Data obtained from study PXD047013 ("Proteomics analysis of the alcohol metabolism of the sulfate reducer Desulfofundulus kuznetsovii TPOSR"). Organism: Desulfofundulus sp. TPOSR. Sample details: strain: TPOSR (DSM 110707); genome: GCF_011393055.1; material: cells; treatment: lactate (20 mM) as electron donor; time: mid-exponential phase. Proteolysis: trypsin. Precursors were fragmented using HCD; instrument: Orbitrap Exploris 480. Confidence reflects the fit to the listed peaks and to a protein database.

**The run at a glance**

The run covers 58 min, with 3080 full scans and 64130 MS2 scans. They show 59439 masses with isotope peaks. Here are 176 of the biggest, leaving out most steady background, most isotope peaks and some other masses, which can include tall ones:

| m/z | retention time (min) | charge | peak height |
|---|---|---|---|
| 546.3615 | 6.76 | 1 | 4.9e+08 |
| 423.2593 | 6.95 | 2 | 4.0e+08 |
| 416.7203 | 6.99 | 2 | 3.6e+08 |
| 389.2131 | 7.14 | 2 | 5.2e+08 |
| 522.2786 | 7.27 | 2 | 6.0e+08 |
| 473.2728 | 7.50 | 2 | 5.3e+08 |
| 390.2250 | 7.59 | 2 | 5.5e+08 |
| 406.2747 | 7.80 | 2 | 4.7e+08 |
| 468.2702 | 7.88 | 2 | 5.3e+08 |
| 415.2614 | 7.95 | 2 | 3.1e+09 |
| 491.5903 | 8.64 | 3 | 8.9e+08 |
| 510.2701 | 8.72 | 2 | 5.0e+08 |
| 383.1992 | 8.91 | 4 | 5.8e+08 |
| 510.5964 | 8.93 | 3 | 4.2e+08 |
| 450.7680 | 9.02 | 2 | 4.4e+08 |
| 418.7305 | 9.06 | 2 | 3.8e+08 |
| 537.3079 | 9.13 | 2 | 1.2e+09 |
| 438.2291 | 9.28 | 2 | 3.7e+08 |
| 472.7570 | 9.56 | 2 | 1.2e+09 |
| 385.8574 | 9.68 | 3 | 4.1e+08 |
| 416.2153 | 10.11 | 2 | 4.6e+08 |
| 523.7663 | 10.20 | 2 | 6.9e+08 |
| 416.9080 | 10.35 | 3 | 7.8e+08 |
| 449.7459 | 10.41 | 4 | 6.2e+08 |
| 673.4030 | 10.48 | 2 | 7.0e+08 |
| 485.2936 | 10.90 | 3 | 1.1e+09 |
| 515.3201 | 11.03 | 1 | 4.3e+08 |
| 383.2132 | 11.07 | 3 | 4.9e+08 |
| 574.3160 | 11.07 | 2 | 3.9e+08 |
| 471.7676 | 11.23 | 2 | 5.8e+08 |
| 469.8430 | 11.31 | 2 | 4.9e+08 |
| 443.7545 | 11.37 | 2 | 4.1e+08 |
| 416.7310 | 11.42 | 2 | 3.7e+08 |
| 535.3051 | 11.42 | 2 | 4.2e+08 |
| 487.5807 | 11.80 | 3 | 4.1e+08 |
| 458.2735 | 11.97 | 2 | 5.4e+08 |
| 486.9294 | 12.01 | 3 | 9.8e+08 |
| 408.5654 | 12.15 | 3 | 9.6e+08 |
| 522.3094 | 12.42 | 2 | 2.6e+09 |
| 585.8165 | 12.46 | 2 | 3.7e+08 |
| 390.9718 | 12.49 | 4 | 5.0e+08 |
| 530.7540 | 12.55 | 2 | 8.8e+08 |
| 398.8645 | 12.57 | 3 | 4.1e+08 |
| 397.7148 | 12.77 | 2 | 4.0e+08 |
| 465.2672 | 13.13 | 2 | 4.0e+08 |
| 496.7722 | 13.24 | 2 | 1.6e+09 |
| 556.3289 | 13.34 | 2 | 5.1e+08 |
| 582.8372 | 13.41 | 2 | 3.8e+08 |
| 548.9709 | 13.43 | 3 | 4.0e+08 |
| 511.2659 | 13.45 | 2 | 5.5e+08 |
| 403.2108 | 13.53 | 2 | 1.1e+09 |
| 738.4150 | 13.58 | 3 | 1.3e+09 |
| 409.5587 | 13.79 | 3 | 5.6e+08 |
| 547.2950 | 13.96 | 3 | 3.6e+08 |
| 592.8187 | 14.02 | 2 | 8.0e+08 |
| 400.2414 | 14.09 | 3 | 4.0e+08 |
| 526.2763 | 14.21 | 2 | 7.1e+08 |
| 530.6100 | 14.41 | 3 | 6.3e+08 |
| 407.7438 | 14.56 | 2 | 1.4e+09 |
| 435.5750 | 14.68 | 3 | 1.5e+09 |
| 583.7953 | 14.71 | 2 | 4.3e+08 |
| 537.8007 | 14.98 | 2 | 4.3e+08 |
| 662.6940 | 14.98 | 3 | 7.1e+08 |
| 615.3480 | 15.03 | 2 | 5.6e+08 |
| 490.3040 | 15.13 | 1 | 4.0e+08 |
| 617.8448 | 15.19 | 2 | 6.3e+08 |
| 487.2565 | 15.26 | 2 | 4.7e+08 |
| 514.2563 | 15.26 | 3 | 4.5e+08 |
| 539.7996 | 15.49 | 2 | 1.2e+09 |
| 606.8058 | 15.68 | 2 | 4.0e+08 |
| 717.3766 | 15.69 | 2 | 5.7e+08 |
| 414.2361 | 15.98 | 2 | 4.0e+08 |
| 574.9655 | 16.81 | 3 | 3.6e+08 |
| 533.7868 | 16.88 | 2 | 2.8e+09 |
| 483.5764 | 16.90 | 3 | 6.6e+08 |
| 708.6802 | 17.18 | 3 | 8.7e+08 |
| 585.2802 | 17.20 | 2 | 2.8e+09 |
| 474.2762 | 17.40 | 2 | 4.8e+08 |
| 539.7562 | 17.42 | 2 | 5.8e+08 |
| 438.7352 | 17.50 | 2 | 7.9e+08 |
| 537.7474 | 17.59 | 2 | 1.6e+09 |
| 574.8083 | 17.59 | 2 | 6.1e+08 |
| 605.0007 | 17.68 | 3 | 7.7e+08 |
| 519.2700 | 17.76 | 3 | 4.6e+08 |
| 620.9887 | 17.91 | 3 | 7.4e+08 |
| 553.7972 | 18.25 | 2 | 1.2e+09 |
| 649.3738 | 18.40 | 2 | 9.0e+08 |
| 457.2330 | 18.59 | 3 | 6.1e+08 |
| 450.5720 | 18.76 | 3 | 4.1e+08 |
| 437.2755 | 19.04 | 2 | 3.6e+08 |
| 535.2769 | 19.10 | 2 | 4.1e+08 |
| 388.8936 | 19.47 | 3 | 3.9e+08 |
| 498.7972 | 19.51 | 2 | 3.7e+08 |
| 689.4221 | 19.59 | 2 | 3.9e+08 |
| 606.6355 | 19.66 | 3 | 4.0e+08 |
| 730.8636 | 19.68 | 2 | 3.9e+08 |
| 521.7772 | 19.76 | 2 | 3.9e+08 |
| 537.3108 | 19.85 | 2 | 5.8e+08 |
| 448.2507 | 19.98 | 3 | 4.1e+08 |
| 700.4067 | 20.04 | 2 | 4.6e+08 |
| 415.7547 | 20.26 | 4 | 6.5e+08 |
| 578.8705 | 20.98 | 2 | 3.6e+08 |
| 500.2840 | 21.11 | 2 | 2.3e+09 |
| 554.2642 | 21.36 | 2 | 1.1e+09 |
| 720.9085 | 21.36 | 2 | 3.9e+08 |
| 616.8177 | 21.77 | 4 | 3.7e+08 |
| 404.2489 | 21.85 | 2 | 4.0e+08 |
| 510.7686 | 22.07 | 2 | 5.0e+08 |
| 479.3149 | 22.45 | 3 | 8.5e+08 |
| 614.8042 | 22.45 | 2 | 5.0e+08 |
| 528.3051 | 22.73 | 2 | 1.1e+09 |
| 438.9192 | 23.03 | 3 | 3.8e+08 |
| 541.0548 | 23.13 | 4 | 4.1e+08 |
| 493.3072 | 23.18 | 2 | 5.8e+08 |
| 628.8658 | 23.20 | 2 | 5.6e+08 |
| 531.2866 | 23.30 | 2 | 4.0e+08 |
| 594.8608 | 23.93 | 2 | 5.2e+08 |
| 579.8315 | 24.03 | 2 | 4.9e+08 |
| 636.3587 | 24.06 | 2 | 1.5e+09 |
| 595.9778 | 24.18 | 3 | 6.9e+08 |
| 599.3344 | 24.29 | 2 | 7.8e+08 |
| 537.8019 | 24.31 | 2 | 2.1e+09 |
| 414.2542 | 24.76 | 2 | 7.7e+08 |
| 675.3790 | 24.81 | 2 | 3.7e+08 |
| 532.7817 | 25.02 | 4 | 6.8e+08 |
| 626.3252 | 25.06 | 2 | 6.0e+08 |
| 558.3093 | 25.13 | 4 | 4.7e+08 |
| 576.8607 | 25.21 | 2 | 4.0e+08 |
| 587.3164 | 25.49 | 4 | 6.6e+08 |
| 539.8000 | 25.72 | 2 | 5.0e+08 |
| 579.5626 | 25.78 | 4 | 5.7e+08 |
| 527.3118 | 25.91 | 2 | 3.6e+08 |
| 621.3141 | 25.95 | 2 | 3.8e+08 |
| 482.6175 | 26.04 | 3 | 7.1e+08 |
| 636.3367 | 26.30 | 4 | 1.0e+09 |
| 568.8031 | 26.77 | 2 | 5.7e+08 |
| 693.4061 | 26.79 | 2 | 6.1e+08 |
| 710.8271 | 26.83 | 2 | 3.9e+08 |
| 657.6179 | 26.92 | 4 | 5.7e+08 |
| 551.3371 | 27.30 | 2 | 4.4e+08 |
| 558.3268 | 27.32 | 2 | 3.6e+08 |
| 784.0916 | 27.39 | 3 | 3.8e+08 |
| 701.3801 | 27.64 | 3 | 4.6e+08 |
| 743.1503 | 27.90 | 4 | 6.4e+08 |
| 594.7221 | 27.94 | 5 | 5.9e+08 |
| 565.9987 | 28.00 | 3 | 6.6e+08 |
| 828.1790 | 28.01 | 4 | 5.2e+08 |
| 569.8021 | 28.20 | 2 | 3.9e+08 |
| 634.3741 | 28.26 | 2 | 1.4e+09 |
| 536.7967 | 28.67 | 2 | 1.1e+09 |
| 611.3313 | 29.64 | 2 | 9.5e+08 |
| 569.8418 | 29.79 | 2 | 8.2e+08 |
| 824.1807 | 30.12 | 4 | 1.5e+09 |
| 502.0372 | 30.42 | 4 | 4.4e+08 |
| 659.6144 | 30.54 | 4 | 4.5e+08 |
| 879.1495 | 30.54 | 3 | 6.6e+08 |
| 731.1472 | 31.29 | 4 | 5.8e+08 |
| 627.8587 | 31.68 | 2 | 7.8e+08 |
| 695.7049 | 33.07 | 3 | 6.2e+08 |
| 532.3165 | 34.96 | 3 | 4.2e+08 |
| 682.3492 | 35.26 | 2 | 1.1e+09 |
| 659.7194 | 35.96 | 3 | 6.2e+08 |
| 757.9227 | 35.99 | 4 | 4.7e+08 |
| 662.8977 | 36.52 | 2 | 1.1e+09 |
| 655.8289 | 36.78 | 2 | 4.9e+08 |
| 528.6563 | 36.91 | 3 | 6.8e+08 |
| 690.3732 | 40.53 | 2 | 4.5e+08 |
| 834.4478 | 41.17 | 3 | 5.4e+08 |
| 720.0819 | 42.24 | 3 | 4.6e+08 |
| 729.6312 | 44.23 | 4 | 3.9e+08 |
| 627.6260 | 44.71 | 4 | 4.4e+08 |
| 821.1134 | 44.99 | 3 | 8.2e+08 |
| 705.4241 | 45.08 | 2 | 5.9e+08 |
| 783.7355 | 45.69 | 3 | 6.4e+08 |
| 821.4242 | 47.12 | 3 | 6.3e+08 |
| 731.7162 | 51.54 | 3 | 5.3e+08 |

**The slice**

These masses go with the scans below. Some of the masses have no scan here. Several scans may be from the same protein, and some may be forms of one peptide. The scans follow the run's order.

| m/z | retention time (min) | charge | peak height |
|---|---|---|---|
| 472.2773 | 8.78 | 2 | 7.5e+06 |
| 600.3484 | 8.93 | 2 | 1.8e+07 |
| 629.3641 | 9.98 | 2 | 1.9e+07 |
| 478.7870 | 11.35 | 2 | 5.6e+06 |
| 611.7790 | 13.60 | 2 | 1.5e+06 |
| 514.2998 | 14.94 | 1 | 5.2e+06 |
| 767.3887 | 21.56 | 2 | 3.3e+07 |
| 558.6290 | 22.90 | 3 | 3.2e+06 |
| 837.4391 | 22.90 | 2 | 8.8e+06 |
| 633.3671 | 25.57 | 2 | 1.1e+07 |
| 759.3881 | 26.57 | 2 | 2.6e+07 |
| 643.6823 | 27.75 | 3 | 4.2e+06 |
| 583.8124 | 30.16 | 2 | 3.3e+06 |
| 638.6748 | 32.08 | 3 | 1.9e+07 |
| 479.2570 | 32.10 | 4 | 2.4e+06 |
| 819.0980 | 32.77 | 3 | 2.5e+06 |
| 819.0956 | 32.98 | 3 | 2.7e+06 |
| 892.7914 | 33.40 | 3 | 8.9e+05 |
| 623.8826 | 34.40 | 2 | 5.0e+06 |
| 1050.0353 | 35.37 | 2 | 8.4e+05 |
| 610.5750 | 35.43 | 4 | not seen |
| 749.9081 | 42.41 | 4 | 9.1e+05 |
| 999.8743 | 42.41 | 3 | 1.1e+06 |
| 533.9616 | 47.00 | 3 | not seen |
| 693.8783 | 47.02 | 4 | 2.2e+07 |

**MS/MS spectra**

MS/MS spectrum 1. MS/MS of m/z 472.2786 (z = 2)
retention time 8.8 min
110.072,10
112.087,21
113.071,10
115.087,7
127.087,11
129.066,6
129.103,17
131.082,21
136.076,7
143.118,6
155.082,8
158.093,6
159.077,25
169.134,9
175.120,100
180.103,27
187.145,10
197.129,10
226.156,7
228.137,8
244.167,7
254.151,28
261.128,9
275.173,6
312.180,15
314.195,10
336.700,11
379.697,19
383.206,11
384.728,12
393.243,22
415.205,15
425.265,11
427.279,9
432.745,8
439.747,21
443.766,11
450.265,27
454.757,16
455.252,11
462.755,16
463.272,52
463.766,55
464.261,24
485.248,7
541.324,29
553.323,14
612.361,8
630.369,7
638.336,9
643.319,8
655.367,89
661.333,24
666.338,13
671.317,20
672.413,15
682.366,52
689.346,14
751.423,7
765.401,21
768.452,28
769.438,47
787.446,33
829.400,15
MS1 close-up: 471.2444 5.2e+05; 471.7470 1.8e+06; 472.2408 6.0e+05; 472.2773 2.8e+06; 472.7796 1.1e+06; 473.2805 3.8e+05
Call: GTINNIRR
Assignment confidence: 0.95
Source protein: Predicted oxidoreductase, contains short-chain dehydrogenase (SDR) and DUF2520 domains (SAMN02745219_01070, A0A1M6DZC1, Desulfofundulus thermosubterraneus)
Fragment ions: 112.087 = immonium R-NH3 | 131.082 = a2 | 158.093 = y1-NH3 | 159.077 = b2 | 175.120 = y1 | 228.137 = int. IN | 244.167 = a3 | 254.151 = b3-H2O | 314.195 = y2-NH3 | 336.700 = y5^2 | 384.728 = y6-NH3^2 | 393.243 = y6^2 | 427.279 = y3-NH3 | 443.766 = y7^2 | 463.272 = prec-H2O^2 | 463.766 = prec-NH3^2 | 541.324 = y4-NH3 | 655.367 = y5-NH3 | 751.423 = b7-H2O | 768.452 = y6-NH3 | 769.438 = b7

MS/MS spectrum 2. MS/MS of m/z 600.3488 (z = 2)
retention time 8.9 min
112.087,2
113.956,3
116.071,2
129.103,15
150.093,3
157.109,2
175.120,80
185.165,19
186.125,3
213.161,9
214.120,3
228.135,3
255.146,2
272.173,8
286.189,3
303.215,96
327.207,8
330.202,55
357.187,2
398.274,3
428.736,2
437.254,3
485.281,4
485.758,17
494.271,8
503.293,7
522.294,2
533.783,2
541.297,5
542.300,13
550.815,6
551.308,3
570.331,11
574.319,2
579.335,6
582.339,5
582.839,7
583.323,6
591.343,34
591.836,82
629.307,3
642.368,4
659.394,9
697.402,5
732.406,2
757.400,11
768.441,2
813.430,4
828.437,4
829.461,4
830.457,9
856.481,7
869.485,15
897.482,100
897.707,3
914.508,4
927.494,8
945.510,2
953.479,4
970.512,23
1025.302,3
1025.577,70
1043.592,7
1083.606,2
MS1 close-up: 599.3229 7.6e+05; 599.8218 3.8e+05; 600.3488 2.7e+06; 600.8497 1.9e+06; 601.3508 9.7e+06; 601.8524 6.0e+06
Call: VLNVDRAEKR
Assignment confidence: 0.99
Source protein: 4-hydroxy-3-methylbut-2-enyl diphosphate reductase (ispH, A0A1M6HHQ0, Desulfofundulus thermosubterraneus)
Fragment ions: 112.087 = immonium R-NH3 | 157.109 = y1-H2O | 175.120 = y1 | 185.165 = a2 | 186.125 = int. NV-CO | 213.161 = b2 | 214.120 = int. NV | 228.135 = int. LN | 286.189 = y2-NH3 | 303.215 = y2 | 327.207 = b3 | 330.202 = y5^2 | 357.187 = int. RAE | 428.736 = y7-NH3^2 | 437.254 = y7^2 | 485.281 = y4-H2O | 485.758 = y8-NH3^2 | 494.271 = y8^2 | 503.293 = y4 | 541.297 = b5 | 542.300 = y9-NH3^2 | 550.815 = y9^2 | 591.343 = prec-H2O^2 | 591.836 = prec-NH3^2 | 642.368 = y5-NH3 | 659.394 = y5 | 697.402 = b6 | 757.400 = y6-NH3 | 768.441 = b7 | 869.485 = a8 | 897.482 = b8 | 970.512 = y8-NH3 | 1025.577 = b9

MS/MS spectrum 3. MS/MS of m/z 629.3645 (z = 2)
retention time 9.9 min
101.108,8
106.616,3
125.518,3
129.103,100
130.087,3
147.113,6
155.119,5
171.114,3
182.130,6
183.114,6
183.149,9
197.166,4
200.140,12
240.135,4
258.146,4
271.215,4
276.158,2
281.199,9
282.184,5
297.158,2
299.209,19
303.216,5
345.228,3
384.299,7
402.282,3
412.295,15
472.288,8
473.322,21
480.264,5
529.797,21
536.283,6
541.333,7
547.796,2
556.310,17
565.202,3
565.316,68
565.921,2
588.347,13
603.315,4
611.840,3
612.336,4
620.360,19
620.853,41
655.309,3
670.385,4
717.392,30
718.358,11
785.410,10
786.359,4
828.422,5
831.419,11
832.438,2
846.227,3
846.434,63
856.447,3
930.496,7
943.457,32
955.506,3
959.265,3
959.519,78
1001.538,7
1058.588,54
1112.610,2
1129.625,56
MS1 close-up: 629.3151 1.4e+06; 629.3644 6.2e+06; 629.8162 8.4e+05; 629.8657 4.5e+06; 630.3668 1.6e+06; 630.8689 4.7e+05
Call: KAVLEEDAVRK
Assignment confidence: 0.99
Source protein: 4-hydroxy-3-methylbut-2-enyl diphosphate reductase (ispH, A0A1M6HHQ0, Desulfofundulus thermosubterraneus)
Fragment ions: 101.108 = a1 | 129.103 = y1-H2O | 130.087 = y1-NH3 | 147.113 = y1 | 171.114 = int. AV | 182.130 = b2-H2O | 183.114 = b2-NH3 | 200.140 = b2 | 271.215 = a3 | 281.199 = b3-H2O | 282.184 = b3-NH3 | 299.209 = b3 | 303.216 = y2 | 384.299 = a4 | 402.282 = y3 | 412.295 = b4 | 473.322 = y4 | 480.264 = y8^2 | 529.797 = y9^2 | 541.333 = b5 | 547.796 = b10-NH3^2 | 556.310 = b10^2 | 565.316 = y10^2 | 588.347 = y5 | 620.360 = prec-H2O^2 | 620.853 = prec-NH3^2 | 670.385 = b6 | 717.392 = y6 | 785.410 = b7 | 828.422 = y7-H2O | 846.434 = y7 | 856.447 = b8 | 955.506 = b9 | 959.519 = y8 | 1058.588 = y9 | 1112.610 = y10-NH3 | 1129.625 = y10

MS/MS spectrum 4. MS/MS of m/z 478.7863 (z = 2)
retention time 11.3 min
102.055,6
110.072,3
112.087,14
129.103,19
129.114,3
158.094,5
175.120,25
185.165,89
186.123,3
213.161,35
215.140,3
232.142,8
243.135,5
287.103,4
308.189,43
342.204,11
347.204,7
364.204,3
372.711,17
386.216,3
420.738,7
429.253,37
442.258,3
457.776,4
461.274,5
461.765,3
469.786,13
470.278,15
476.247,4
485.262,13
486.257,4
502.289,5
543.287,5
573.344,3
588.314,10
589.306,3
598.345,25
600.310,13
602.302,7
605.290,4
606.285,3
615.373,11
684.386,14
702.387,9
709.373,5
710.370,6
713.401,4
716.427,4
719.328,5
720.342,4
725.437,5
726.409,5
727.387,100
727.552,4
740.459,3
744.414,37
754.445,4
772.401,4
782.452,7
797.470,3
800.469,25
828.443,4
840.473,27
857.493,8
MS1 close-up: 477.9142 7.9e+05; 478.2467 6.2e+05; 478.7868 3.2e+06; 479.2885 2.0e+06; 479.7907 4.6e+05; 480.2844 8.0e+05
Call: VIELNRGR
Assignment confidence: 0.99
Source protein: 4-hydroxy-3-methylbut-2-enyl diphosphate reductase (ispH, A0A1M6HHQ0, Desulfofundulus thermosubterraneus)
Fragment ions: 102.055 = immonium E | 112.087 = immonium R-NH3 | 129.114 = immonium R | 158.094 = y1-NH3 | 175.120 = y1 | 185.165 = a2 | 213.161 = b2 | 232.142 = y2 | 243.135 = y4-NH3^2 | 308.189 = y5^2 | 342.204 = b3 | 372.711 = y6^2 | 420.738 = y7-NH3^2 | 429.253 = y7^2 | 469.786 = prec-H2O^2 | 470.278 = prec-NH3^2 | 485.262 = y4-NH3 | 502.289 = y4 | 598.345 = y5-NH3 | 615.373 = y5 | 725.437 = b6 | 726.409 = y6-H2O | 727.387 = y6-NH3 | 744.414 = y6 | 782.452 = b7 | 840.473 = y7-NH3 | 857.493 = y7

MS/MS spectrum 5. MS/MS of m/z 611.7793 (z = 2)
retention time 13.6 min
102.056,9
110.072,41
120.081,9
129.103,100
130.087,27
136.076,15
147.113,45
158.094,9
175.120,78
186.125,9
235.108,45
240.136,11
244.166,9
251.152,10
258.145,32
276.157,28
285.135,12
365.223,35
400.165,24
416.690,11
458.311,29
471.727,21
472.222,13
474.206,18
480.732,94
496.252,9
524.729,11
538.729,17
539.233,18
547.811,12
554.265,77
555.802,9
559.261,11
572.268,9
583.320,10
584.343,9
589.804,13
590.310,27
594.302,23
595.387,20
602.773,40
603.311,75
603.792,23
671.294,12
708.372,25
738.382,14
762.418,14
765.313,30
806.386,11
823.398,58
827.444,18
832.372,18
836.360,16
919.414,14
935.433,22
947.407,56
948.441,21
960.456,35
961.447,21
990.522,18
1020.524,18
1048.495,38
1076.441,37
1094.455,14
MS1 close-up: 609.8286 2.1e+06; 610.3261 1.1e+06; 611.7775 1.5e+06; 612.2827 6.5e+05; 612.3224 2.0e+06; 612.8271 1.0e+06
Call: DFHDRFEEK
Assignment confidence: 0.99
Source protein: C_GCAxxG_C_C family probable redox protein (SAMN02745219_02990, A0A1M6KWE7, Desulfofundulus thermosubterraneus)
Fragment ions: 102.056 = immonium E | 110.072 = immonium H | 120.081 = immonium F | 129.103 = y1-H2O | 130.087 = y1-NH3 | 147.113 = y1 | 235.108 = a2 | 258.145 = y2-H2O | 276.157 = y2 | 285.135 = int. FH | 400.165 = b3 | 471.727 = y7-H2O^2 | 472.222 = y7-NH3^2 | 474.206 = b7^2 | 480.732 = y7^2 | 538.729 = b8^2 | 539.233 = b8^2 iso1 | 554.265 = y8^2 | 602.773 = prec-H2O^2 | 671.294 = b5 | 708.372 = y5 | 823.398 = y6 | 919.414 = a7 | 947.407 = b7 | 960.456 = y7 | 1076.441 = b8

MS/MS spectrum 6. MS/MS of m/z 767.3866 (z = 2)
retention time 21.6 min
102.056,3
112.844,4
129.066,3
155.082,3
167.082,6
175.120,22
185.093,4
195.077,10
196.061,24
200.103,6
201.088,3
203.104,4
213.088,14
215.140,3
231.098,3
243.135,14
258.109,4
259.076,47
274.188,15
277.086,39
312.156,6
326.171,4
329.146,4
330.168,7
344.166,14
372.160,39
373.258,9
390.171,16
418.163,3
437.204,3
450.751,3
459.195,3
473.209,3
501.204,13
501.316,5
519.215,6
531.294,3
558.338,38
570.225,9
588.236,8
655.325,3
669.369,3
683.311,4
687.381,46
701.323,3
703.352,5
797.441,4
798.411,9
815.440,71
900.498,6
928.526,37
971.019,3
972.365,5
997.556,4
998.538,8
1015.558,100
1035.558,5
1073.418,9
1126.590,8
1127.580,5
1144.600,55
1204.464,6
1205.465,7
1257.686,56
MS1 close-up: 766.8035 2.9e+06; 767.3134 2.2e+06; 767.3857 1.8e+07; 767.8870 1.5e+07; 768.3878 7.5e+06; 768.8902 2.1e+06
Call: EM[Oxidation]LESLQEGQVVR
Assignment confidence: 0.99
Source protein: 4-hydroxy-3-methylbut-2-enyl diphosphate reductase (ispH, A0A1M6HHQ0, Desulfofundulus thermosubterraneus)
Fragment ions: 102.056 = a1 | 175.120 = y1 | 213.088 = b2-CH4SO | 215.140 = int. LE-CO | 243.135 = int. LE | 258.109 = int. QE | 259.076 = b2-H2O | 274.188 = y2 | 277.086 = b2 | 312.156 = int. LES-H2O | 326.171 = b3-CH4SO | 330.168 = int. LES | 372.160 = b3-H2O | 373.258 = y3 | 390.171 = b3 | 501.204 = b4-H2O | 501.316 = y4 | 519.215 = b4 | 558.338 = y5 | 588.236 = b5-H2O | 669.369 = y6-H2O | 687.381 = y6 | 701.323 = b6-H2O | 798.411 = y7-NH3 | 815.440 = y7 | 928.526 = y8 | 997.556 = y9-H2O | 998.538 = y9-NH3 | 1015.558 = y9 | 1126.590 = y10-H2O | 1127.580 = y10-NH3 | 1144.600 = y10 | 1257.686 = y11

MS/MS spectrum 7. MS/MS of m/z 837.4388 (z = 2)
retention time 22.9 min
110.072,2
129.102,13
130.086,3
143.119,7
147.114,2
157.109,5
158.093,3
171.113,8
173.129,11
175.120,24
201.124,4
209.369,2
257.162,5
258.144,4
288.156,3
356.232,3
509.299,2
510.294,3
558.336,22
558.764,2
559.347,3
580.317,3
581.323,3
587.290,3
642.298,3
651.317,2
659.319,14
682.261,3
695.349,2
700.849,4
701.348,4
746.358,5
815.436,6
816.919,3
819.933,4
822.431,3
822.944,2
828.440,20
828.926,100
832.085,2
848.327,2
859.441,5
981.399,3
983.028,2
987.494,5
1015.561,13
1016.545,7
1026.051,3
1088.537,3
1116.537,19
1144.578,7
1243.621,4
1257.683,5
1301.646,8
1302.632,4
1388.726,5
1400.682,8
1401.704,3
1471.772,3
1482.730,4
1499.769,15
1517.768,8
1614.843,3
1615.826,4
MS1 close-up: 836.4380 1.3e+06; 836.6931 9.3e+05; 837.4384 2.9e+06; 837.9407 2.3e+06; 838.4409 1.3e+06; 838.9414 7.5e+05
Compared with scan 6, this peptide measures about 140.10 Da heavier. The peaks in common include that scan's y1, y5, y7, y9, y10 and y11. Moved by the same mass: scan 6's b4 to 659.319 (b5 here).
Call: REMLESLQEGQVVR
Assignment confidence: 0.99
Source protein: 4-hydroxy-3-methylbut-2-enyl diphosphate reductase (ispH, A0A1M6HHQ0, Desulfofundulus thermosubterraneus)
Fragment ions: 157.109 = y1-H2O | 158.093 = y1-NH3 | 173.129 = int. SL-CO | 175.120 = y1 | 201.124 = int. SL | 257.162 = y2-NH3 | 356.232 = y3-NH3 | 558.336 = y5 | 558.764 = b9^2 | 587.290 = b10^2 | 642.298 = b5-NH3 | 651.317 = b11^2 | 659.319 = b5 | 700.849 = b12^2 | 701.348 = b12^2 iso1 | 746.358 = b6 | 815.436 = y7 | 828.440 = prec-H2O^2 | 828.926 = prec-NH3^2 | 859.441 = b7 | 987.494 = b8 | 1015.561 = y9 | 1088.537 = a9 | 1116.537 = b9 | 1144.578 = y10 | 1257.683 = y11 | 1388.726 = y12 | 1400.682 = b12 | 1482.730 = b13-NH3 | 1499.769 = b13 | 1517.768 = y13

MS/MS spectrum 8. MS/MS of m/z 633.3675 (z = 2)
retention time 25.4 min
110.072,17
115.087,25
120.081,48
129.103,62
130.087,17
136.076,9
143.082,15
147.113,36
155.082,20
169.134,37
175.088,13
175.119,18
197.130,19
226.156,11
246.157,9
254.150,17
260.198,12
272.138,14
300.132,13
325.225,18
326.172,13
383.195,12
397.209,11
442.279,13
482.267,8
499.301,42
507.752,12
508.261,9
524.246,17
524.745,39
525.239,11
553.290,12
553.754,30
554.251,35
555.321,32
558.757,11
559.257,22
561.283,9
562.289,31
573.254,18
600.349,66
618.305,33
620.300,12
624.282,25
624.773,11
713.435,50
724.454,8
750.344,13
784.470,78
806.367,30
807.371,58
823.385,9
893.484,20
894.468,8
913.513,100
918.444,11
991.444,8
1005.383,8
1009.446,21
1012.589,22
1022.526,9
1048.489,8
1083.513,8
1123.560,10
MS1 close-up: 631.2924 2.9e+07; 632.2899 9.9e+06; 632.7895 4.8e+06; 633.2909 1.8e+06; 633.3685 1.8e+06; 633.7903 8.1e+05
Call: VGPVEALTGPVAR
Assignment confidence: 0.99
Source protein: Predicted oxidoreductase, contains short-chain dehydrogenase (SDR) and DUF2520 domains (SAMN02745219_01070, A0A1M6DZC1, Desulfofundulus thermosubterraneus)
Fragment ions: 129.103 = a2 | 175.119 = y1 | 226.156 = a3 | 246.157 = y2 | 254.150 = b3 | 326.172 = int. PVE | 383.195 = int. GPVE | 397.209 = int. PVEA | 442.279 = y4 | 482.267 = b5 | 499.301 = y5 | 555.321 = y11^2 | 600.349 = y6 | 713.435 = y7 | 784.470 = y8 | 913.513 = y9 | 1012.589 = y10

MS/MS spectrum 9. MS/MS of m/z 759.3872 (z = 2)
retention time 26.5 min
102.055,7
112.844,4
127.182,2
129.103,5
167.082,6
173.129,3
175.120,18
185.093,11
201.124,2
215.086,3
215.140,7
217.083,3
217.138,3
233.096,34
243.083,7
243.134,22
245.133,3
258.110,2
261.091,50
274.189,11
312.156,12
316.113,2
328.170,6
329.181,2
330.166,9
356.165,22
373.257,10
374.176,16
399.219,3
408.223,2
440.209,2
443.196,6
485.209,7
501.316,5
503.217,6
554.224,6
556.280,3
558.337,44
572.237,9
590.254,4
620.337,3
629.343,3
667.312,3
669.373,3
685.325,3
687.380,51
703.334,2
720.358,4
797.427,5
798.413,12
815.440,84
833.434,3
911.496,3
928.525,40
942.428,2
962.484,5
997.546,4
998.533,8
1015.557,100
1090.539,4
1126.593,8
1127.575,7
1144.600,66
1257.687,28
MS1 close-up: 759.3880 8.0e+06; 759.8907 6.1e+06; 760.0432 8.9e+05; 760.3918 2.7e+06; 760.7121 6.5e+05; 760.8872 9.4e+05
Relative to scan 6, the neutral mass is about 16.00 Da lighter. The peaks in common include that scan's y4, y5, y6, y7, y8, y9, y10 and y11. Shifted by that mass: that scan's b2 to 261.091, b3 to 374.176, b4 to 503.217.
Call: EMLESLQEGQVVR
Assignment confidence: 0.99
Source protein: 4-hydroxy-3-methylbut-2-enyl diphosphate reductase (ispH, A0A1M6HHQ0, Desulfofundulus thermosubterraneus)
Fragment ions: 102.055 = a1 | 173.129 = int. SL-CO | 175.120 = y1 | 201.124 = int. SL | 215.140 = int. LE-CO | 217.083 = int. ES | 217.138 = int. ML-CO | 233.096 = a2 | 243.083 = b2-H2O | 243.134 = int. LE | 245.133 = int. ML | 258.110 = int. QE | 261.091 = b2 | 274.189 = y2 | 312.156 = int. LES-H2O | 329.181 = int. SLQ | 330.166 = int. LES | 356.165 = b3-H2O | 373.257 = y3 | 374.176 = b3 | 399.219 = y7-H2O^2 | 408.223 = y7^2 | 485.209 = b4-H2O | 501.316 = y4 | 503.217 = b4 | 558.337 = y5 | 572.237 = b5-H2O | 590.254 = b5 | 620.337 = y11-H2O^2 | 629.343 = y11^2 | 669.373 = y6-H2O | 685.325 = b6-H2O | 687.380 = y6 | 703.334 = b6 | 797.427 = y7-H2O | 798.413 = y7-NH3 | 815.440 = y7 | 911.496 = y8-NH3 | 928.525 = y8 | 942.428 = b8-H2O | 997.546 = y9-H2O | 998.533 = y9-NH3 | 1015.557 = y9 | 1126.593 = y10-H2O | 1127.575 = y10-NH3 | 1144.600 = y10 | 1257.687 = y11

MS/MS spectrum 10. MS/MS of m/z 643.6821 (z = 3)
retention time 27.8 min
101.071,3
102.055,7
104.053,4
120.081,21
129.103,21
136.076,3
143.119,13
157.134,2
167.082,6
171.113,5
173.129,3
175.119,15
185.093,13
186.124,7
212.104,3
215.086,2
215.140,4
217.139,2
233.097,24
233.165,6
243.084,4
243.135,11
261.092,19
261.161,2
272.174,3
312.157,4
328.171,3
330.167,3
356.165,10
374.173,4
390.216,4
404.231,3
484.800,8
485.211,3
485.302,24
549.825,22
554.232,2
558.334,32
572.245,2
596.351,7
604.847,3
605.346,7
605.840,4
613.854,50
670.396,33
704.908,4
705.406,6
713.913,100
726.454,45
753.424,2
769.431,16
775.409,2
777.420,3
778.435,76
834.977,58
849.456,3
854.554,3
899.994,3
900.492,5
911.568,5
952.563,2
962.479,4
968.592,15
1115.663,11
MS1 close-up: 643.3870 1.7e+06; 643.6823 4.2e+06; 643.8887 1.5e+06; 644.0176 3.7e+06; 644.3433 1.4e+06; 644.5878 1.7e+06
Relative to scan 9, the neutral mass is about 411.26 Da heavier. Shared peaks include that scan's b2, b3 and y1. Moved by the same mass, divided by the ion's charge: that scan's y7^2 to 613.854 (y11^2 here), y11^2 to 834.977 (y15^2 here).
Call: EMLESLQEGQVVRGVVR
Assignment confidence: 0.99
Source protein: 4-hydroxy-3-methylbut-2-enyl diphosphate reductase (ispH, A0A1M6HHQ0, Desulfofundulus thermosubterraneus)
Fragment ions: 101.071 = immonium Q | 102.055 = a1 | 104.053 = immonium M | 175.119 = y1 | 215.140 = int. LE-CO | 233.097 = a2 | 243.084 = b2-H2O | 243.135 = int. LE | 261.092 = b2 | 312.157 = int. LES-H2O | 330.167 = int. LES | 356.165 = b3-H2O | 374.173 = b3 | 485.211 = b4-H2O | 485.302 = y9^2 | 549.825 = y10^2 | 572.245 = b5-H2O | 604.847 = y11-H2O^2 | 605.346 = y11-NH3^2 | 613.854 = y11^2 | 670.396 = y12^2 | 704.908 = y13-H2O^2 | 705.406 = y13-NH3^2 | 713.913 = y13^2 | 769.431 = y14-H2O^2 | 778.435 = y14^2 | 834.977 = y15^2 | 900.492 = y16^2

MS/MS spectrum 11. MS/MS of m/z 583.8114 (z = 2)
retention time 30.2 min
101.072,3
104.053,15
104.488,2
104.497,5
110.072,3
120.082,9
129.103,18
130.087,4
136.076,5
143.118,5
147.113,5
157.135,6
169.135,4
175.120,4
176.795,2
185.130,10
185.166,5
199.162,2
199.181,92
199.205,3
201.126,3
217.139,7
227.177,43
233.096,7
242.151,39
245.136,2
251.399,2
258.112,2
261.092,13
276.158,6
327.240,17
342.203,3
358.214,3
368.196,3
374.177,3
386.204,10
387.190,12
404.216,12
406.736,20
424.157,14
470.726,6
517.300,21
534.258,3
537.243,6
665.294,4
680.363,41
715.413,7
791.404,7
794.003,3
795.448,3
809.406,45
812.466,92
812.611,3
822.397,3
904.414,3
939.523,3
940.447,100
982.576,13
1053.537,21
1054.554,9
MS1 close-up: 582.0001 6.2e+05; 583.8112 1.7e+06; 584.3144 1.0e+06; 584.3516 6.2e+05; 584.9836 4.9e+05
Call: LLMEYLQEK
Assignment confidence: 0.99
Source protein: C_GCAxxG_C_C family probable redox protein (SAMN02745219_02990, A0A1M6KWE7, Desulfofundulus thermosubterraneus)
Fragment ions: 101.072 = immonium Q | 104.053 = immonium M | 129.103 = y1-H2O | 130.087 = y1-NH3 | 136.076 = immonium Y | 147.113 = y1 | 199.181 = a2 | 227.177 = b2 | 233.096 = int. ME-CO | 242.151 = int. LQ | 261.092 = int. ME | 276.158 = y2 | 358.214 = b3 | 374.177 = int. LME | 386.204 = y3-H2O | 387.190 = y3-NH3 | 404.216 = y3 | 424.157 = int. MEY | 470.726 = y7^2 | 517.300 = y4 | 534.258 = int. EYLQ | 537.243 = int. LMEY | 680.363 = y5 | 791.404 = y6-H2O | 809.406 = y6 | 940.447 = y7 | 1053.537 = y8

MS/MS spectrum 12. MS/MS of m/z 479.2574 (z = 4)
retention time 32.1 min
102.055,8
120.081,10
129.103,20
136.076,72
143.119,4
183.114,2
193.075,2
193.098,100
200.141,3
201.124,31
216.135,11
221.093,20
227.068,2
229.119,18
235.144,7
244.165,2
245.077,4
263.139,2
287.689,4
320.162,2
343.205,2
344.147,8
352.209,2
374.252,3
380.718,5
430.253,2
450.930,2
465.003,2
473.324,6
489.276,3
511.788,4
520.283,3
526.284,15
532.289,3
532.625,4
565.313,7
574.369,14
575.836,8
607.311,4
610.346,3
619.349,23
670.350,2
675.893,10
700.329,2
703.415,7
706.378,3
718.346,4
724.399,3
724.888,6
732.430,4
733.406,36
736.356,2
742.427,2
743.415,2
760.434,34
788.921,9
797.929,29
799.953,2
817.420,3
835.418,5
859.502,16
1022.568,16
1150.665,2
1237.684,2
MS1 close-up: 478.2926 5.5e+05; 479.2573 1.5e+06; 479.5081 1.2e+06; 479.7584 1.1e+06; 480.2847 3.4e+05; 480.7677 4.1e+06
Call: GYVEDLSKYVGETVRAK
Assignment confidence: 0.99
Source protein: 4-hydroxy-3-methylbut-2-enyl diphosphate reductase (ispH, A0A1M6HHQ0, Desulfofundulus thermosubterraneus)
Fragment ions: 102.055 = immonium E | 129.103 = y1-H2O | 136.076 = immonium Y | 193.098 = a2 | 200.141 = y2-H2O | 201.124 = y2-NH3 | 216.135 = int. SK | 221.093 = b2 | 227.068 = int. ED-H2O | 229.119 = int. VE | 235.144 = y6^3 | 245.077 = int. ED | 263.139 = int. YV | 287.689 = y5^2 | 320.162 = b3 | 343.205 = y6-H2O^2 | 344.147 = int. VED | 352.209 = y6^2 | 374.252 = y3 | 380.718 = y7^2 | 430.253 = y8^2 | 450.930 = y12^3 | 465.003 = y16^4 | 473.324 = y4 | 489.276 = y13^3 | 511.788 = y9^2 | 532.289 = y14^3 | 532.625 = y14^3 iso1 | 565.313 = y15^3 | 574.369 = y5 | 575.836 = y10^2 | 610.346 = y11-H2O^2 | 619.349 = y11^2 | 675.893 = y12^2 | 703.415 = y6 | 724.399 = y13-H2O^2 | 724.888 = y13-NH3^2 | 733.406 = y13^2 | 742.427 = y7-H2O | 743.415 = y7-NH3 | 760.434 = y7 | 788.921 = y14-H2O^2 | 797.929 = y14^2 | 859.502 = y8 | 1022.568 = y9 | 1150.665 = y10 | 1237.684 = y11

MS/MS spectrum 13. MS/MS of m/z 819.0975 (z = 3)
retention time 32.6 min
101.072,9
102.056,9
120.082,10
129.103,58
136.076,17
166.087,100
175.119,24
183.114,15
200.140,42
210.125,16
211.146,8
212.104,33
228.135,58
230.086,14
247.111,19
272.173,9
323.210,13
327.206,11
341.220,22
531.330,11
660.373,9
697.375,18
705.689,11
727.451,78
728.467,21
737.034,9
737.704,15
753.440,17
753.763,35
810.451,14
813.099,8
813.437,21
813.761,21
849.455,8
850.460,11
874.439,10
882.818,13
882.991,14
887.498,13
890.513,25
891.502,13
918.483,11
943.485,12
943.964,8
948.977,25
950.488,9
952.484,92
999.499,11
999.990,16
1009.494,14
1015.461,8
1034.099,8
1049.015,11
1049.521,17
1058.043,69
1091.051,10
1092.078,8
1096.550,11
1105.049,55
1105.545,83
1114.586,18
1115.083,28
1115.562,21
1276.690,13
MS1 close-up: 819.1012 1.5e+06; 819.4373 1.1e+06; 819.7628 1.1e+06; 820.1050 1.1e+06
Call: QVLPNPW[Oxidation]DNVEEKYPVGSIVR
Assignment confidence: 0.35
Lower-ranked matches: something unlisted, probability 0.65
Source protein: 4-hydroxy-3-methylbut-2-enyl diphosphate reductase (ispH, A0A1M6HHQ0, Desulfofundulus thermosubterraneus), if the peptide is right
Fragment ions: 101.072 = a1 | 102.056 = immonium E | 136.076 = immonium Y | 175.119 = y1 | 200.140 = a2 | 210.125 = b2-H2O | 211.146 = int. LP | 212.104 = int. PN | 228.135 = b2 | 323.210 = b3-H2O | 341.220 = b3 | 531.330 = y5 | 705.689 = y18^3 | 727.451 = y7 | 813.099 = prec-H2O^3 | 813.437 = prec-H2O^3 iso1 | 890.513 = y8 | 943.485 = y16-H2O^2 | 943.964 = y16-NH3^2 | 952.484 = y16^2 | 1009.494 = y17^2 | 1049.015 = y18-H2O^2 | 1049.521 = y18-NH3^2 | 1058.043 = y18^2 | 1114.586 = y19^2 | 1115.083 = y19^2 iso1 | 1276.690 = y11

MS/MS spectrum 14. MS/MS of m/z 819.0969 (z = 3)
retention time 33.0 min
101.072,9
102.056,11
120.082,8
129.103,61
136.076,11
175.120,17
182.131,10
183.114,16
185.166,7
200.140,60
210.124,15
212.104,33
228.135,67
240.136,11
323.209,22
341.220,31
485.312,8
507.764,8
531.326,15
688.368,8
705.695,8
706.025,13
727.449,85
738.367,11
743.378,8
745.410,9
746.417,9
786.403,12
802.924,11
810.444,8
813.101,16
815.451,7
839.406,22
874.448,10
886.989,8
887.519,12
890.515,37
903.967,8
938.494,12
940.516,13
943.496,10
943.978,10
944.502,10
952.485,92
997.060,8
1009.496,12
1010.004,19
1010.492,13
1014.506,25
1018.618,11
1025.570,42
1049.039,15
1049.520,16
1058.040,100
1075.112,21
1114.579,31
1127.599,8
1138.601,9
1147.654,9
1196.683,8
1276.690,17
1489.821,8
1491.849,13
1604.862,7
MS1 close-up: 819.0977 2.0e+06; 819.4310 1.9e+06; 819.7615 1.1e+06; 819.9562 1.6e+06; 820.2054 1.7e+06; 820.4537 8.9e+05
Call: QVLPNPW[Oxidation]DNVEEKYPVGSIVR
Assignment confidence: 0.90
Source protein: 4-hydroxy-3-methylbut-2-enyl diphosphate reductase (ispH, A0A1M6HHQ0, Desulfofundulus thermosubterraneus)
Fragment ions: 101.072 = a1 | 102.056 = immonium E | 136.076 = immonium Y | 175.120 = y1 | 200.140 = a2 | 210.124 = b2-H2O | 212.104 = int. PN | 228.135 = b2 | 323.209 = b3-H2O | 341.220 = b3 | 531.326 = y5 | 705.695 = y18^3 | 706.025 = y18^3 iso1 | 727.449 = y7 | 745.410 = y13^2 | 802.924 = y14^2 | 813.101 = prec-H2O^3 | 890.515 = y8 | 903.967 = y15^2 | 943.496 = y16-H2O^2 | 943.978 = y16-NH3^2 | 952.485 = y16^2 | 1009.496 = y17^2 | 1010.004 = y17^2 iso1 | 1018.618 = y9 | 1049.039 = y18-H2O^2 | 1049.520 = y18-NH3^2 | 1058.040 = y18^2 | 1114.579 = y19^2 | 1147.654 = y10 | 1276.690 = y11 | 1489.821 = y13 | 1604.862 = y14

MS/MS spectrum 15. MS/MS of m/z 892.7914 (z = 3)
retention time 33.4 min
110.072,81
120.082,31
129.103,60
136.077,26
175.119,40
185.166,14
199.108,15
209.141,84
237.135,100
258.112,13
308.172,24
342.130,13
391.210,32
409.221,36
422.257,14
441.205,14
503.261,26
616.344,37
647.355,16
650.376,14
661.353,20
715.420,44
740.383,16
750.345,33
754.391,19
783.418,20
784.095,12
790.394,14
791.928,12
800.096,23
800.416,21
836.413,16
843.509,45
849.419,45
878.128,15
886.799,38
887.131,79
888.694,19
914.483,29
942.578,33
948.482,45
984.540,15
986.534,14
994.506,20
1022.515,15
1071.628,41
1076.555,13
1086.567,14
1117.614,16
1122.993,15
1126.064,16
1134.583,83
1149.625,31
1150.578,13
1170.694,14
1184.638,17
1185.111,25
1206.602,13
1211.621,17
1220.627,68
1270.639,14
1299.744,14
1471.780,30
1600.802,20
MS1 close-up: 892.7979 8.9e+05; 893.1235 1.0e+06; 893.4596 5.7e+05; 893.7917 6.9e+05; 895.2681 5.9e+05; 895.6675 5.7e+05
Call: HVATPDEVVQEGDEVEVKVLNVDR
Assignment confidence: 0.99
Source protein: 4-hydroxy-3-methylbut-2-enyl diphosphate reductase (ispH, A0A1M6HHQ0, Desulfofundulus thermosubterraneus)
Fragment ions: 110.072 = immonium H | 175.119 = y1 | 199.108 = int. TP | 209.141 = a2 | 237.135 = b2 | 258.112 = int. QE | 308.172 = b3 | 342.130 = int. PDE | 391.210 = b4-H2O | 409.221 = b4 | 422.257 = y7^2 | 503.261 = y4 | 616.344 = y5 | 650.376 = y11^2 | 715.420 = y6 | 750.345 = b7 | 843.509 = y7 | 849.419 = b8 | 886.799 = prec-H2O^3 | 887.131 = prec-NH3^3 | 914.483 = y16^2 | 942.578 = y8 | 948.482 = b9 | 1022.515 = b19-NH3^2 | 1071.628 = y9 | 1076.555 = b10 | 1126.064 = y20-NH3^2 | 1134.583 = y20^2 | 1170.694 = y10 | 1185.111 = y21^2 | 1211.621 = y22-H2O^2 | 1220.627 = y22^2 | 1299.744 = y11 | 1471.780 = y13 | 1600.802 = y14

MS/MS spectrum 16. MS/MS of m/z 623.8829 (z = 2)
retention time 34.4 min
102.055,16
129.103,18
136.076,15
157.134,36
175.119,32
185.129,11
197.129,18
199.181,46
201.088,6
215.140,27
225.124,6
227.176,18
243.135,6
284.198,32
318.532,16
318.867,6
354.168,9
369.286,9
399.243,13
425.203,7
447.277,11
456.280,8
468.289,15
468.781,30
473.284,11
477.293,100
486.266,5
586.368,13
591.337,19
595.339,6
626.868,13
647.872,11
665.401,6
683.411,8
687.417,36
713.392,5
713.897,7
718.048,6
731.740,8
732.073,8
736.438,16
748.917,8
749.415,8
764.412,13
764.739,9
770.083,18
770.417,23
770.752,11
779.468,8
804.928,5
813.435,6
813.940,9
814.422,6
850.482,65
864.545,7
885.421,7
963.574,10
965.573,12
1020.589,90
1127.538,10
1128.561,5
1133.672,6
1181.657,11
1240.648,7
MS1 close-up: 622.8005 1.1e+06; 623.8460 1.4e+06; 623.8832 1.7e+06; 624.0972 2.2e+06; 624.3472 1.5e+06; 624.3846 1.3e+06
Call: LLGLYTIQVAR
Assignment confidence: 0.99
Source protein: Predicted oxidoreductase, contains short-chain dehydrogenase (SDR) and DUF2520 domains (SAMN02745219_01070, A0A1M6DZC1, Desulfofundulus thermosubterraneus)
Fragment ions: 136.076 = immonium Y | 175.119 = y1 | 199.181 = a2 | 227.176 = b2 | 284.198 = b3 | 473.284 = y4 | 586.368 = y5 | 687.417 = y6 | 850.482 = y7 | 963.574 = y8 | 1020.589 = y9 | 1133.672 = y10

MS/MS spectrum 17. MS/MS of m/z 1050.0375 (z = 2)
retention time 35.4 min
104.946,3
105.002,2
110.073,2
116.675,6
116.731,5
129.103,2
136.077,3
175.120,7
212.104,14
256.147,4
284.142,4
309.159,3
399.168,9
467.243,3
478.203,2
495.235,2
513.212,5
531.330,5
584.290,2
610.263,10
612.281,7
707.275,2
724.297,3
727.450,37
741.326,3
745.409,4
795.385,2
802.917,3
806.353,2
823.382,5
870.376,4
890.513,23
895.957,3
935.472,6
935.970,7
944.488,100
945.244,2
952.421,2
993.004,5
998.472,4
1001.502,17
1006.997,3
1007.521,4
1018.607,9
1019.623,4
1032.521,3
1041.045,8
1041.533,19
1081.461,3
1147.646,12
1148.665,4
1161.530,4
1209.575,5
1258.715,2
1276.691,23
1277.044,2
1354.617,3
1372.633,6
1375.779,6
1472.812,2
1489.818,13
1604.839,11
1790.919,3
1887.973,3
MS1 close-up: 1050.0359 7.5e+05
Compared with scan 14, this peptide measures about 356.21 Da lighter. Shared peaks include scan 14's y8, y9, y10, y11, y13, y13^2, y14 and y14^2.
Call: PNPWDNVEEKYPVGSIVR
Assignment confidence: 0.99
Source protein: 4-hydroxy-3-methylbut-2-enyl diphosphate reductase (ispH, A0A1M6HHQ0, Desulfofundulus thermosubterraneus)
Fragment ions: 136.077 = immonium Y | 175.120 = y1 | 212.104 = b2 | 256.147 = int. PW-CO | 284.142 = int. PW | 309.159 = b3 | 399.168 = int. PWD | 467.243 = a4 | 478.203 = b4-NH3 | 495.235 = b4 | 513.212 = int. NPWD | 531.330 = y5 | 610.263 = b5 | 612.281 = int. PWDNV | 707.275 = b6-NH3 | 724.297 = b6 | 727.450 = y7 | 741.326 = int. PWDNVE | 745.409 = y13^2 | 795.385 = a7 | 802.917 = y14^2 | 806.353 = b7-NH3 | 823.382 = b7 | 890.513 = y8 | 895.957 = y15^2 | 935.472 = y16-H2O^2 | 935.970 = y16-NH3^2 | 944.488 = y16^2 | 952.421 = b8 | 993.004 = y17-NH3^2 | 1001.502 = y17^2 | 1018.607 = y9 | 1041.045 = prec-H2O^2 | 1041.533 = prec-NH3^2 | 1081.461 = b9 | 1147.646 = y10 | 1209.575 = b10 | 1276.691 = y11 | 1354.617 = b11-H2O | 1372.633 = b11 | 1375.779 = y12 | 1489.818 = y13 | 1604.839 = y14 | 1790.919 = y15 | 1887.973 = y16

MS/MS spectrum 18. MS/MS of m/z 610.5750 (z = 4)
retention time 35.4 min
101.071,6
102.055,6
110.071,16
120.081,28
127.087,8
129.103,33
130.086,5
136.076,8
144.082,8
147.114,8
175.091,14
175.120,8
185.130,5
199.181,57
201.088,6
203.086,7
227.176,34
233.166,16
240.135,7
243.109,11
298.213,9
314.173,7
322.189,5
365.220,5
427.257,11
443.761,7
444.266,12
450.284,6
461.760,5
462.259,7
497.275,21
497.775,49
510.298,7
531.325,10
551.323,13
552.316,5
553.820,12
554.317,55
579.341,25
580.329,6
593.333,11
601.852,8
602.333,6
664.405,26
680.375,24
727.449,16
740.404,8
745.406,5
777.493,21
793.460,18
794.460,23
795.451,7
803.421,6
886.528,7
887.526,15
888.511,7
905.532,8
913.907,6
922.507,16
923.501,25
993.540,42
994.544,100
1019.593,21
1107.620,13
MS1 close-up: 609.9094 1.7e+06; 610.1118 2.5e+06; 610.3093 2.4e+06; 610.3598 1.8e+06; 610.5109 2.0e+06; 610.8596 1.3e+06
Relative to scan 14, this peptide measures about 16.00 Da lighter. The peaks in common include scan 14's y1, y5, y7 and y13^2.
Call: QVLPNPWDNVEEKYPVGSIVR
Assignment confidence: 0.90
Source protein: 4-hydroxy-3-methylbut-2-enyl diphosphate reductase (ispH, A0A1M6HHQ0, Desulfofundulus thermosubterraneus)
Fragment ions: 101.071 = a1 | 102.055 = immonium E | 136.076 = immonium Y | 175.120 = y1 | 497.275 = y13^3 | 531.325 = y5 | 552.316 = b5 | 727.449 = y7 | 745.406 = y13^2

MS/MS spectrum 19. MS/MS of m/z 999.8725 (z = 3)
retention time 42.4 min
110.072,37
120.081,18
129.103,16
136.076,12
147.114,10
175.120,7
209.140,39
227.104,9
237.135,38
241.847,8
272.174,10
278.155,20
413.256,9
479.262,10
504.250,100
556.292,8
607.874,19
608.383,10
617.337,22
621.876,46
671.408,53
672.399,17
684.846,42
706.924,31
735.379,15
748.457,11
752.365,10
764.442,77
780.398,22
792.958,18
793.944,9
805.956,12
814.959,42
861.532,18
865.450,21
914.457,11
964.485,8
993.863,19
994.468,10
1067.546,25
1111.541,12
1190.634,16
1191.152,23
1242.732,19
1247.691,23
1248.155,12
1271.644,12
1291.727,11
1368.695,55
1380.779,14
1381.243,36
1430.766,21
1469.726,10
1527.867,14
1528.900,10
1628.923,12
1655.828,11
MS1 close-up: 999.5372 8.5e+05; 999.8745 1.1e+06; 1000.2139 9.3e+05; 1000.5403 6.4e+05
Call: HVELLRLPGGGLVADTPGFSSLYLPEMK isolated at M+1
Assignment confidence: 0.99
Source protein: Small ribosomal subunit biogenesis GTPase RsgA (rsgA, A0A1M6BNR6, Desulfofundulus thermosubterraneus)
Fragment ions: 110.072 = immonium H | 120.081 = immonium F | 129.103 = y1-H2O | 136.076 = immonium Y | 147.114 = y1 | 209.140 = a2 | 227.104 = int. PE | 237.135 = b2 | 278.155 = y2 | 479.262 = b4 | 504.250 = y4 | 617.337 = y5 | 621.876 = b12^2 | 671.408 = b13^2 | 684.846 = y12^2 | 706.924 = b14^2 | 735.379 = y13^2 | 748.457 = b6 | 764.442 = b15^2 | 780.398 = y6 | 805.956 = b16-H2O^2 | 814.959 = b16^2 | 861.532 = b7 | 993.863 = prec-NH3^3 | 1067.546 = y9 | 1190.634 = b23^2 | 1242.732 = b12 | 1271.644 = y11 | 1368.695 = y12 | 1469.726 = y13 | 1527.867 = b15 | 1628.923 = b16 | 1655.828 = y15

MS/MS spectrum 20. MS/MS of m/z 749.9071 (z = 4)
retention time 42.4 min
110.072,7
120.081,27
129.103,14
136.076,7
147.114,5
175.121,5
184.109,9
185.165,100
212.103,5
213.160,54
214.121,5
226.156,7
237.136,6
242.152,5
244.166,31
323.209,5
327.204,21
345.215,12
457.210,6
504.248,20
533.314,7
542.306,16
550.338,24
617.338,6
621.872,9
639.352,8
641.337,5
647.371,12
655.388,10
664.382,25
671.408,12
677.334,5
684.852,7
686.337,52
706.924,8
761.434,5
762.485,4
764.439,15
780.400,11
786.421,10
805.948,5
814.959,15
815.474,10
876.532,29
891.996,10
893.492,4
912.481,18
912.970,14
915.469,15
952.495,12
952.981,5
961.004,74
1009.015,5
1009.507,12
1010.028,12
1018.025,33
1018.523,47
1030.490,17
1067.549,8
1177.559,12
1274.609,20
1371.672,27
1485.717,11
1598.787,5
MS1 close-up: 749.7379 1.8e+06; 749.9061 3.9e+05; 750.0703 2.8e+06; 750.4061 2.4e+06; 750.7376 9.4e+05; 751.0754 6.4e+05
Call: HVELLRLPGGGLVADTPGFSSLYLPEMK
Assignment confidence: 0.90
Source protein: Small ribosomal subunit biogenesis GTPase RsgA (rsgA, A0A1M6BNR6, Desulfofundulus thermosubterraneus)
Fragment ions: 110.072 = immonium H | 120.081 = immonium F | 129.103 = y1-H2O | 136.076 = immonium Y | 147.114 = y1 | 237.136 = b2 | 504.248 = y4 | 617.338 = y5 | 621.872 = b12^2 | 671.408 = b13^2 | 684.852 = y12^2 | 706.924 = b14^2 | 764.439 = b15^2 | 780.400 = y6 | 805.948 = b16-H2O^2 | 814.959 = b16^2 | 891.996 = b18^2 | 893.492 = y7 | 1067.549 = y9

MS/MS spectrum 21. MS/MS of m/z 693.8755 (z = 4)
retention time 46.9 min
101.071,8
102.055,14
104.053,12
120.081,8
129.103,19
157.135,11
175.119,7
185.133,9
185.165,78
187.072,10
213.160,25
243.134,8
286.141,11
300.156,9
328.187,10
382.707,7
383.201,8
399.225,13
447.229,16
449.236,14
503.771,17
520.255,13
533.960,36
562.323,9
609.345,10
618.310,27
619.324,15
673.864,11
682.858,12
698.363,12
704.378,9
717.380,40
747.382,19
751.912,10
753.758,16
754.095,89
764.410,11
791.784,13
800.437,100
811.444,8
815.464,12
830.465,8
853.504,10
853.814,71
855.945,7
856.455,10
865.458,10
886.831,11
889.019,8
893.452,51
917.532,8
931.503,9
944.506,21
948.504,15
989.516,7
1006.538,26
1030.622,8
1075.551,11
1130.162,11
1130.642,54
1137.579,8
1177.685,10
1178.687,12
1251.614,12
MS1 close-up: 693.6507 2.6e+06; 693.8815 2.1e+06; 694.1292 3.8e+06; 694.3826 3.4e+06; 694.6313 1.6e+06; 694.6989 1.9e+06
Call: LAPFGAFVQLEPGVEGLVHISHLADR
Assignment confidence: 0.90
Source protein: 4-hydroxy-3-methylbut-2-enyl diphosphate reductase (ispH, A0A1M6HHQ0, Desulfofundulus thermosubterraneus)
Fragment ions: 101.071 = immonium Q | 102.055 = immonium E | 120.081 = immonium F | 157.135 = a2 | 175.119 = y1 | 286.141 = int. GVE | 300.156 = int. EGL | 399.225 = int. VEGL | 520.255 = int. PFGAF | 533.960 = y15^3 | 609.345 = y11^2 | 619.324 = int. PFGAFV | 673.864 = y12^2 | 698.363 = y6 | 704.378 = b7 | 751.912 = y14^2 | 800.437 = y15^2 | 811.444 = y7 | 855.945 = y16-H2O^2 | 856.455 = y16-H2O^2 iso1 | 931.503 = b9 | 948.504 = y8
Looks chimeric with: RPEPNVAEIMNIVGDIEGK, 3+, precursor 694.36. Ions: 618.310 = y6 | 717.380 = y7 | 764.410 = b7 | 830.465 = y8 | 893.452 = b8 | 944.506 = y9 | 1006.538 = b9 | 1075.551 = y10 | 1137.579 = b10 | 1251.614 = b11

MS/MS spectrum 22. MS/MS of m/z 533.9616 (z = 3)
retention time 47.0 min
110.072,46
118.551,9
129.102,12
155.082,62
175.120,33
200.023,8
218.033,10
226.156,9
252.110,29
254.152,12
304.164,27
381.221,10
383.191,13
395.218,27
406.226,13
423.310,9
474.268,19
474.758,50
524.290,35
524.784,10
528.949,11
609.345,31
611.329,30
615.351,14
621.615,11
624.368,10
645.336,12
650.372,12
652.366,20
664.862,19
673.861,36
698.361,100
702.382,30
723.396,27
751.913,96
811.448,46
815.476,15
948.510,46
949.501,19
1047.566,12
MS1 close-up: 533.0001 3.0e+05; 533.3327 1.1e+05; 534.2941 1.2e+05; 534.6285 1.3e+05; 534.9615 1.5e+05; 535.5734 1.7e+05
Against scan 21, this peptide measures about 1172.61 Da lighter. The peaks in common include that scan's y1, y6, y7, y8, y11^2, y12^2 and y14^2.
Call: PGVEGLVHISHLADR
Assignment confidence: 0.99
Source protein: 4-hydroxy-3-methylbut-2-enyl diphosphate reductase (ispH, A0A1M6HHQ0, Desulfofundulus thermosubterraneus)
Fragment ions: 110.072 = immonium H | 155.082 = b2 | 175.120 = y1 | 226.156 = a3 | 254.152 = b3 | 383.191 = b4 | 395.218 = b8^2 | 406.226 = y7^2 | 474.268 = y4 | 474.758 = y8^2 | 524.290 = y9^2 | 609.345 = y11^2 | 611.329 = y5 | 652.366 = b7 | 664.862 = y12-H2O^2 | 673.861 = y12^2 | 698.361 = y6 | 723.396 = y13^2 | 751.913 = y14^2 | 811.448 = y7 | 948.510 = y8 | 1047.566 = y9

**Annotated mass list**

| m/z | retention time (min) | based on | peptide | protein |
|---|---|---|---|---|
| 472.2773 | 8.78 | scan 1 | GTINNIRR | Predicted oxidoreductase, contains short-chain dehydrogenase (SDR) and DUF2520 domains (A0A1M6DZC1) |
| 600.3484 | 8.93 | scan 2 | VLNVDRAEKR | ispH |
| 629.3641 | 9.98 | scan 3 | KAVLEEDAVRK | ispH |
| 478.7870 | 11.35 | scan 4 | VIELNRGR | ispH |
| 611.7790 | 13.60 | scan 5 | DFHDRFEEK | C_GCAxxG_C_C family probable redox protein (A0A1M6KWE7) |
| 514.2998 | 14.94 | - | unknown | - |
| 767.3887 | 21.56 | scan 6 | EM[Oxidation]LESLQEGQVVR | ispH |
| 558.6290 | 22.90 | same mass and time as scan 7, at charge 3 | REMLESLQEGQVVR | ispH |
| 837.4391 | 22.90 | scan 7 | REMLESLQEGQVVR | ispH |
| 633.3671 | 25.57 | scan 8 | VGPVEALTGPVAR | Predicted oxidoreductase, contains short-chain dehydrogenase (SDR) and DUF2520 domains (A0A1M6DZC1) |
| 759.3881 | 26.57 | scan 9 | EMLESLQEGQVVR | ispH |
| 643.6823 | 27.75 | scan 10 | EMLESLQEGQVVRGVVR | ispH |
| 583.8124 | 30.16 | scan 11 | LLMEYLQEK | C_GCAxxG_C_C family probable redox protein (A0A1M6KWE7) |
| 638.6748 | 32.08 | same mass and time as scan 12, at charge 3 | GYVEDLSKYVGETVRAK | ispH |
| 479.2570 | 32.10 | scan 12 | GYVEDLSKYVGETVRAK | ispH |
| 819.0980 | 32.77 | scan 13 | QVLPNPW[Oxidation]DNVEEKYPVGSIVR (only a guess) | ispH, if the peptide is right |
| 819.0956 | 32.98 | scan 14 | QVLPNPW[Oxidation]DNVEEKYPVGSIVR | ispH |
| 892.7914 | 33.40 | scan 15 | HVATPDEVVQEGDEVEVKVLNVDR | ispH |
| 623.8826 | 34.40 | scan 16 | LLGLYTIQVAR | Predicted oxidoreductase, contains short-chain dehydrogenase (SDR) and DUF2520 domains (A0A1M6DZC1) |
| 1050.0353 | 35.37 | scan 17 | PNPWDNVEEKYPVGSIVR | ispH |
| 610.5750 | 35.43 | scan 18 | QVLPNPWDNVEEKYPVGSIVR | ispH |
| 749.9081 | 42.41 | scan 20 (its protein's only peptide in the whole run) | HVELLRLPGGGLVADTPGFSSLYLPEMK | rsgA (rests on one peptide) |
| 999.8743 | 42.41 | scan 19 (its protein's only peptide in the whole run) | HVELLRLPGGGLVADTPGFSSLYLPEMK isolated at M+1 | rsgA (rests on one peptide) |
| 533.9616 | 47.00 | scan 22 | PGVEGLVHISHLADR | ispH |
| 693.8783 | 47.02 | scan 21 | LAPFGAFVQLEPGVEGLVHISHLADR | ispH |

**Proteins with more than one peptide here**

- Scans 1, 8 and 16: 3 peptides of Predicted oxidoreductase, contains short-chain dehydrogenase (SDR) and DUF2520 domains (SAMN02745219_01070, A0A1M6DZC1, Desulfofundulus thermosubterraneus). These scans cover residues 215-235 and 261-271 of its 305 residues.
- Scans 2, 3, 4, 6, 7, 9, 10, 12, 14, 15, 17, 18, 21 and 22: 12 peptides of 4-hydroxy-3-methylbut-2-enyl diphosphate reductase (ispH, A0A1M6HHQ0, Desulfofundulus thermosubterraneus). These scans cover residues 465-489, 497-507, 509-526, 587-607 and 613-666 of its 709 residues. Scan 13 may belong here too.
- Scans 5 and 11: 2 peptides of C_GCAxxG_C_C family probable redox protein (SAMN02745219_02990, A0A1M6KWE7, Desulfofundulus thermosubterraneus). These scans cover residues 93-101 and 134-142 of its 145 residues.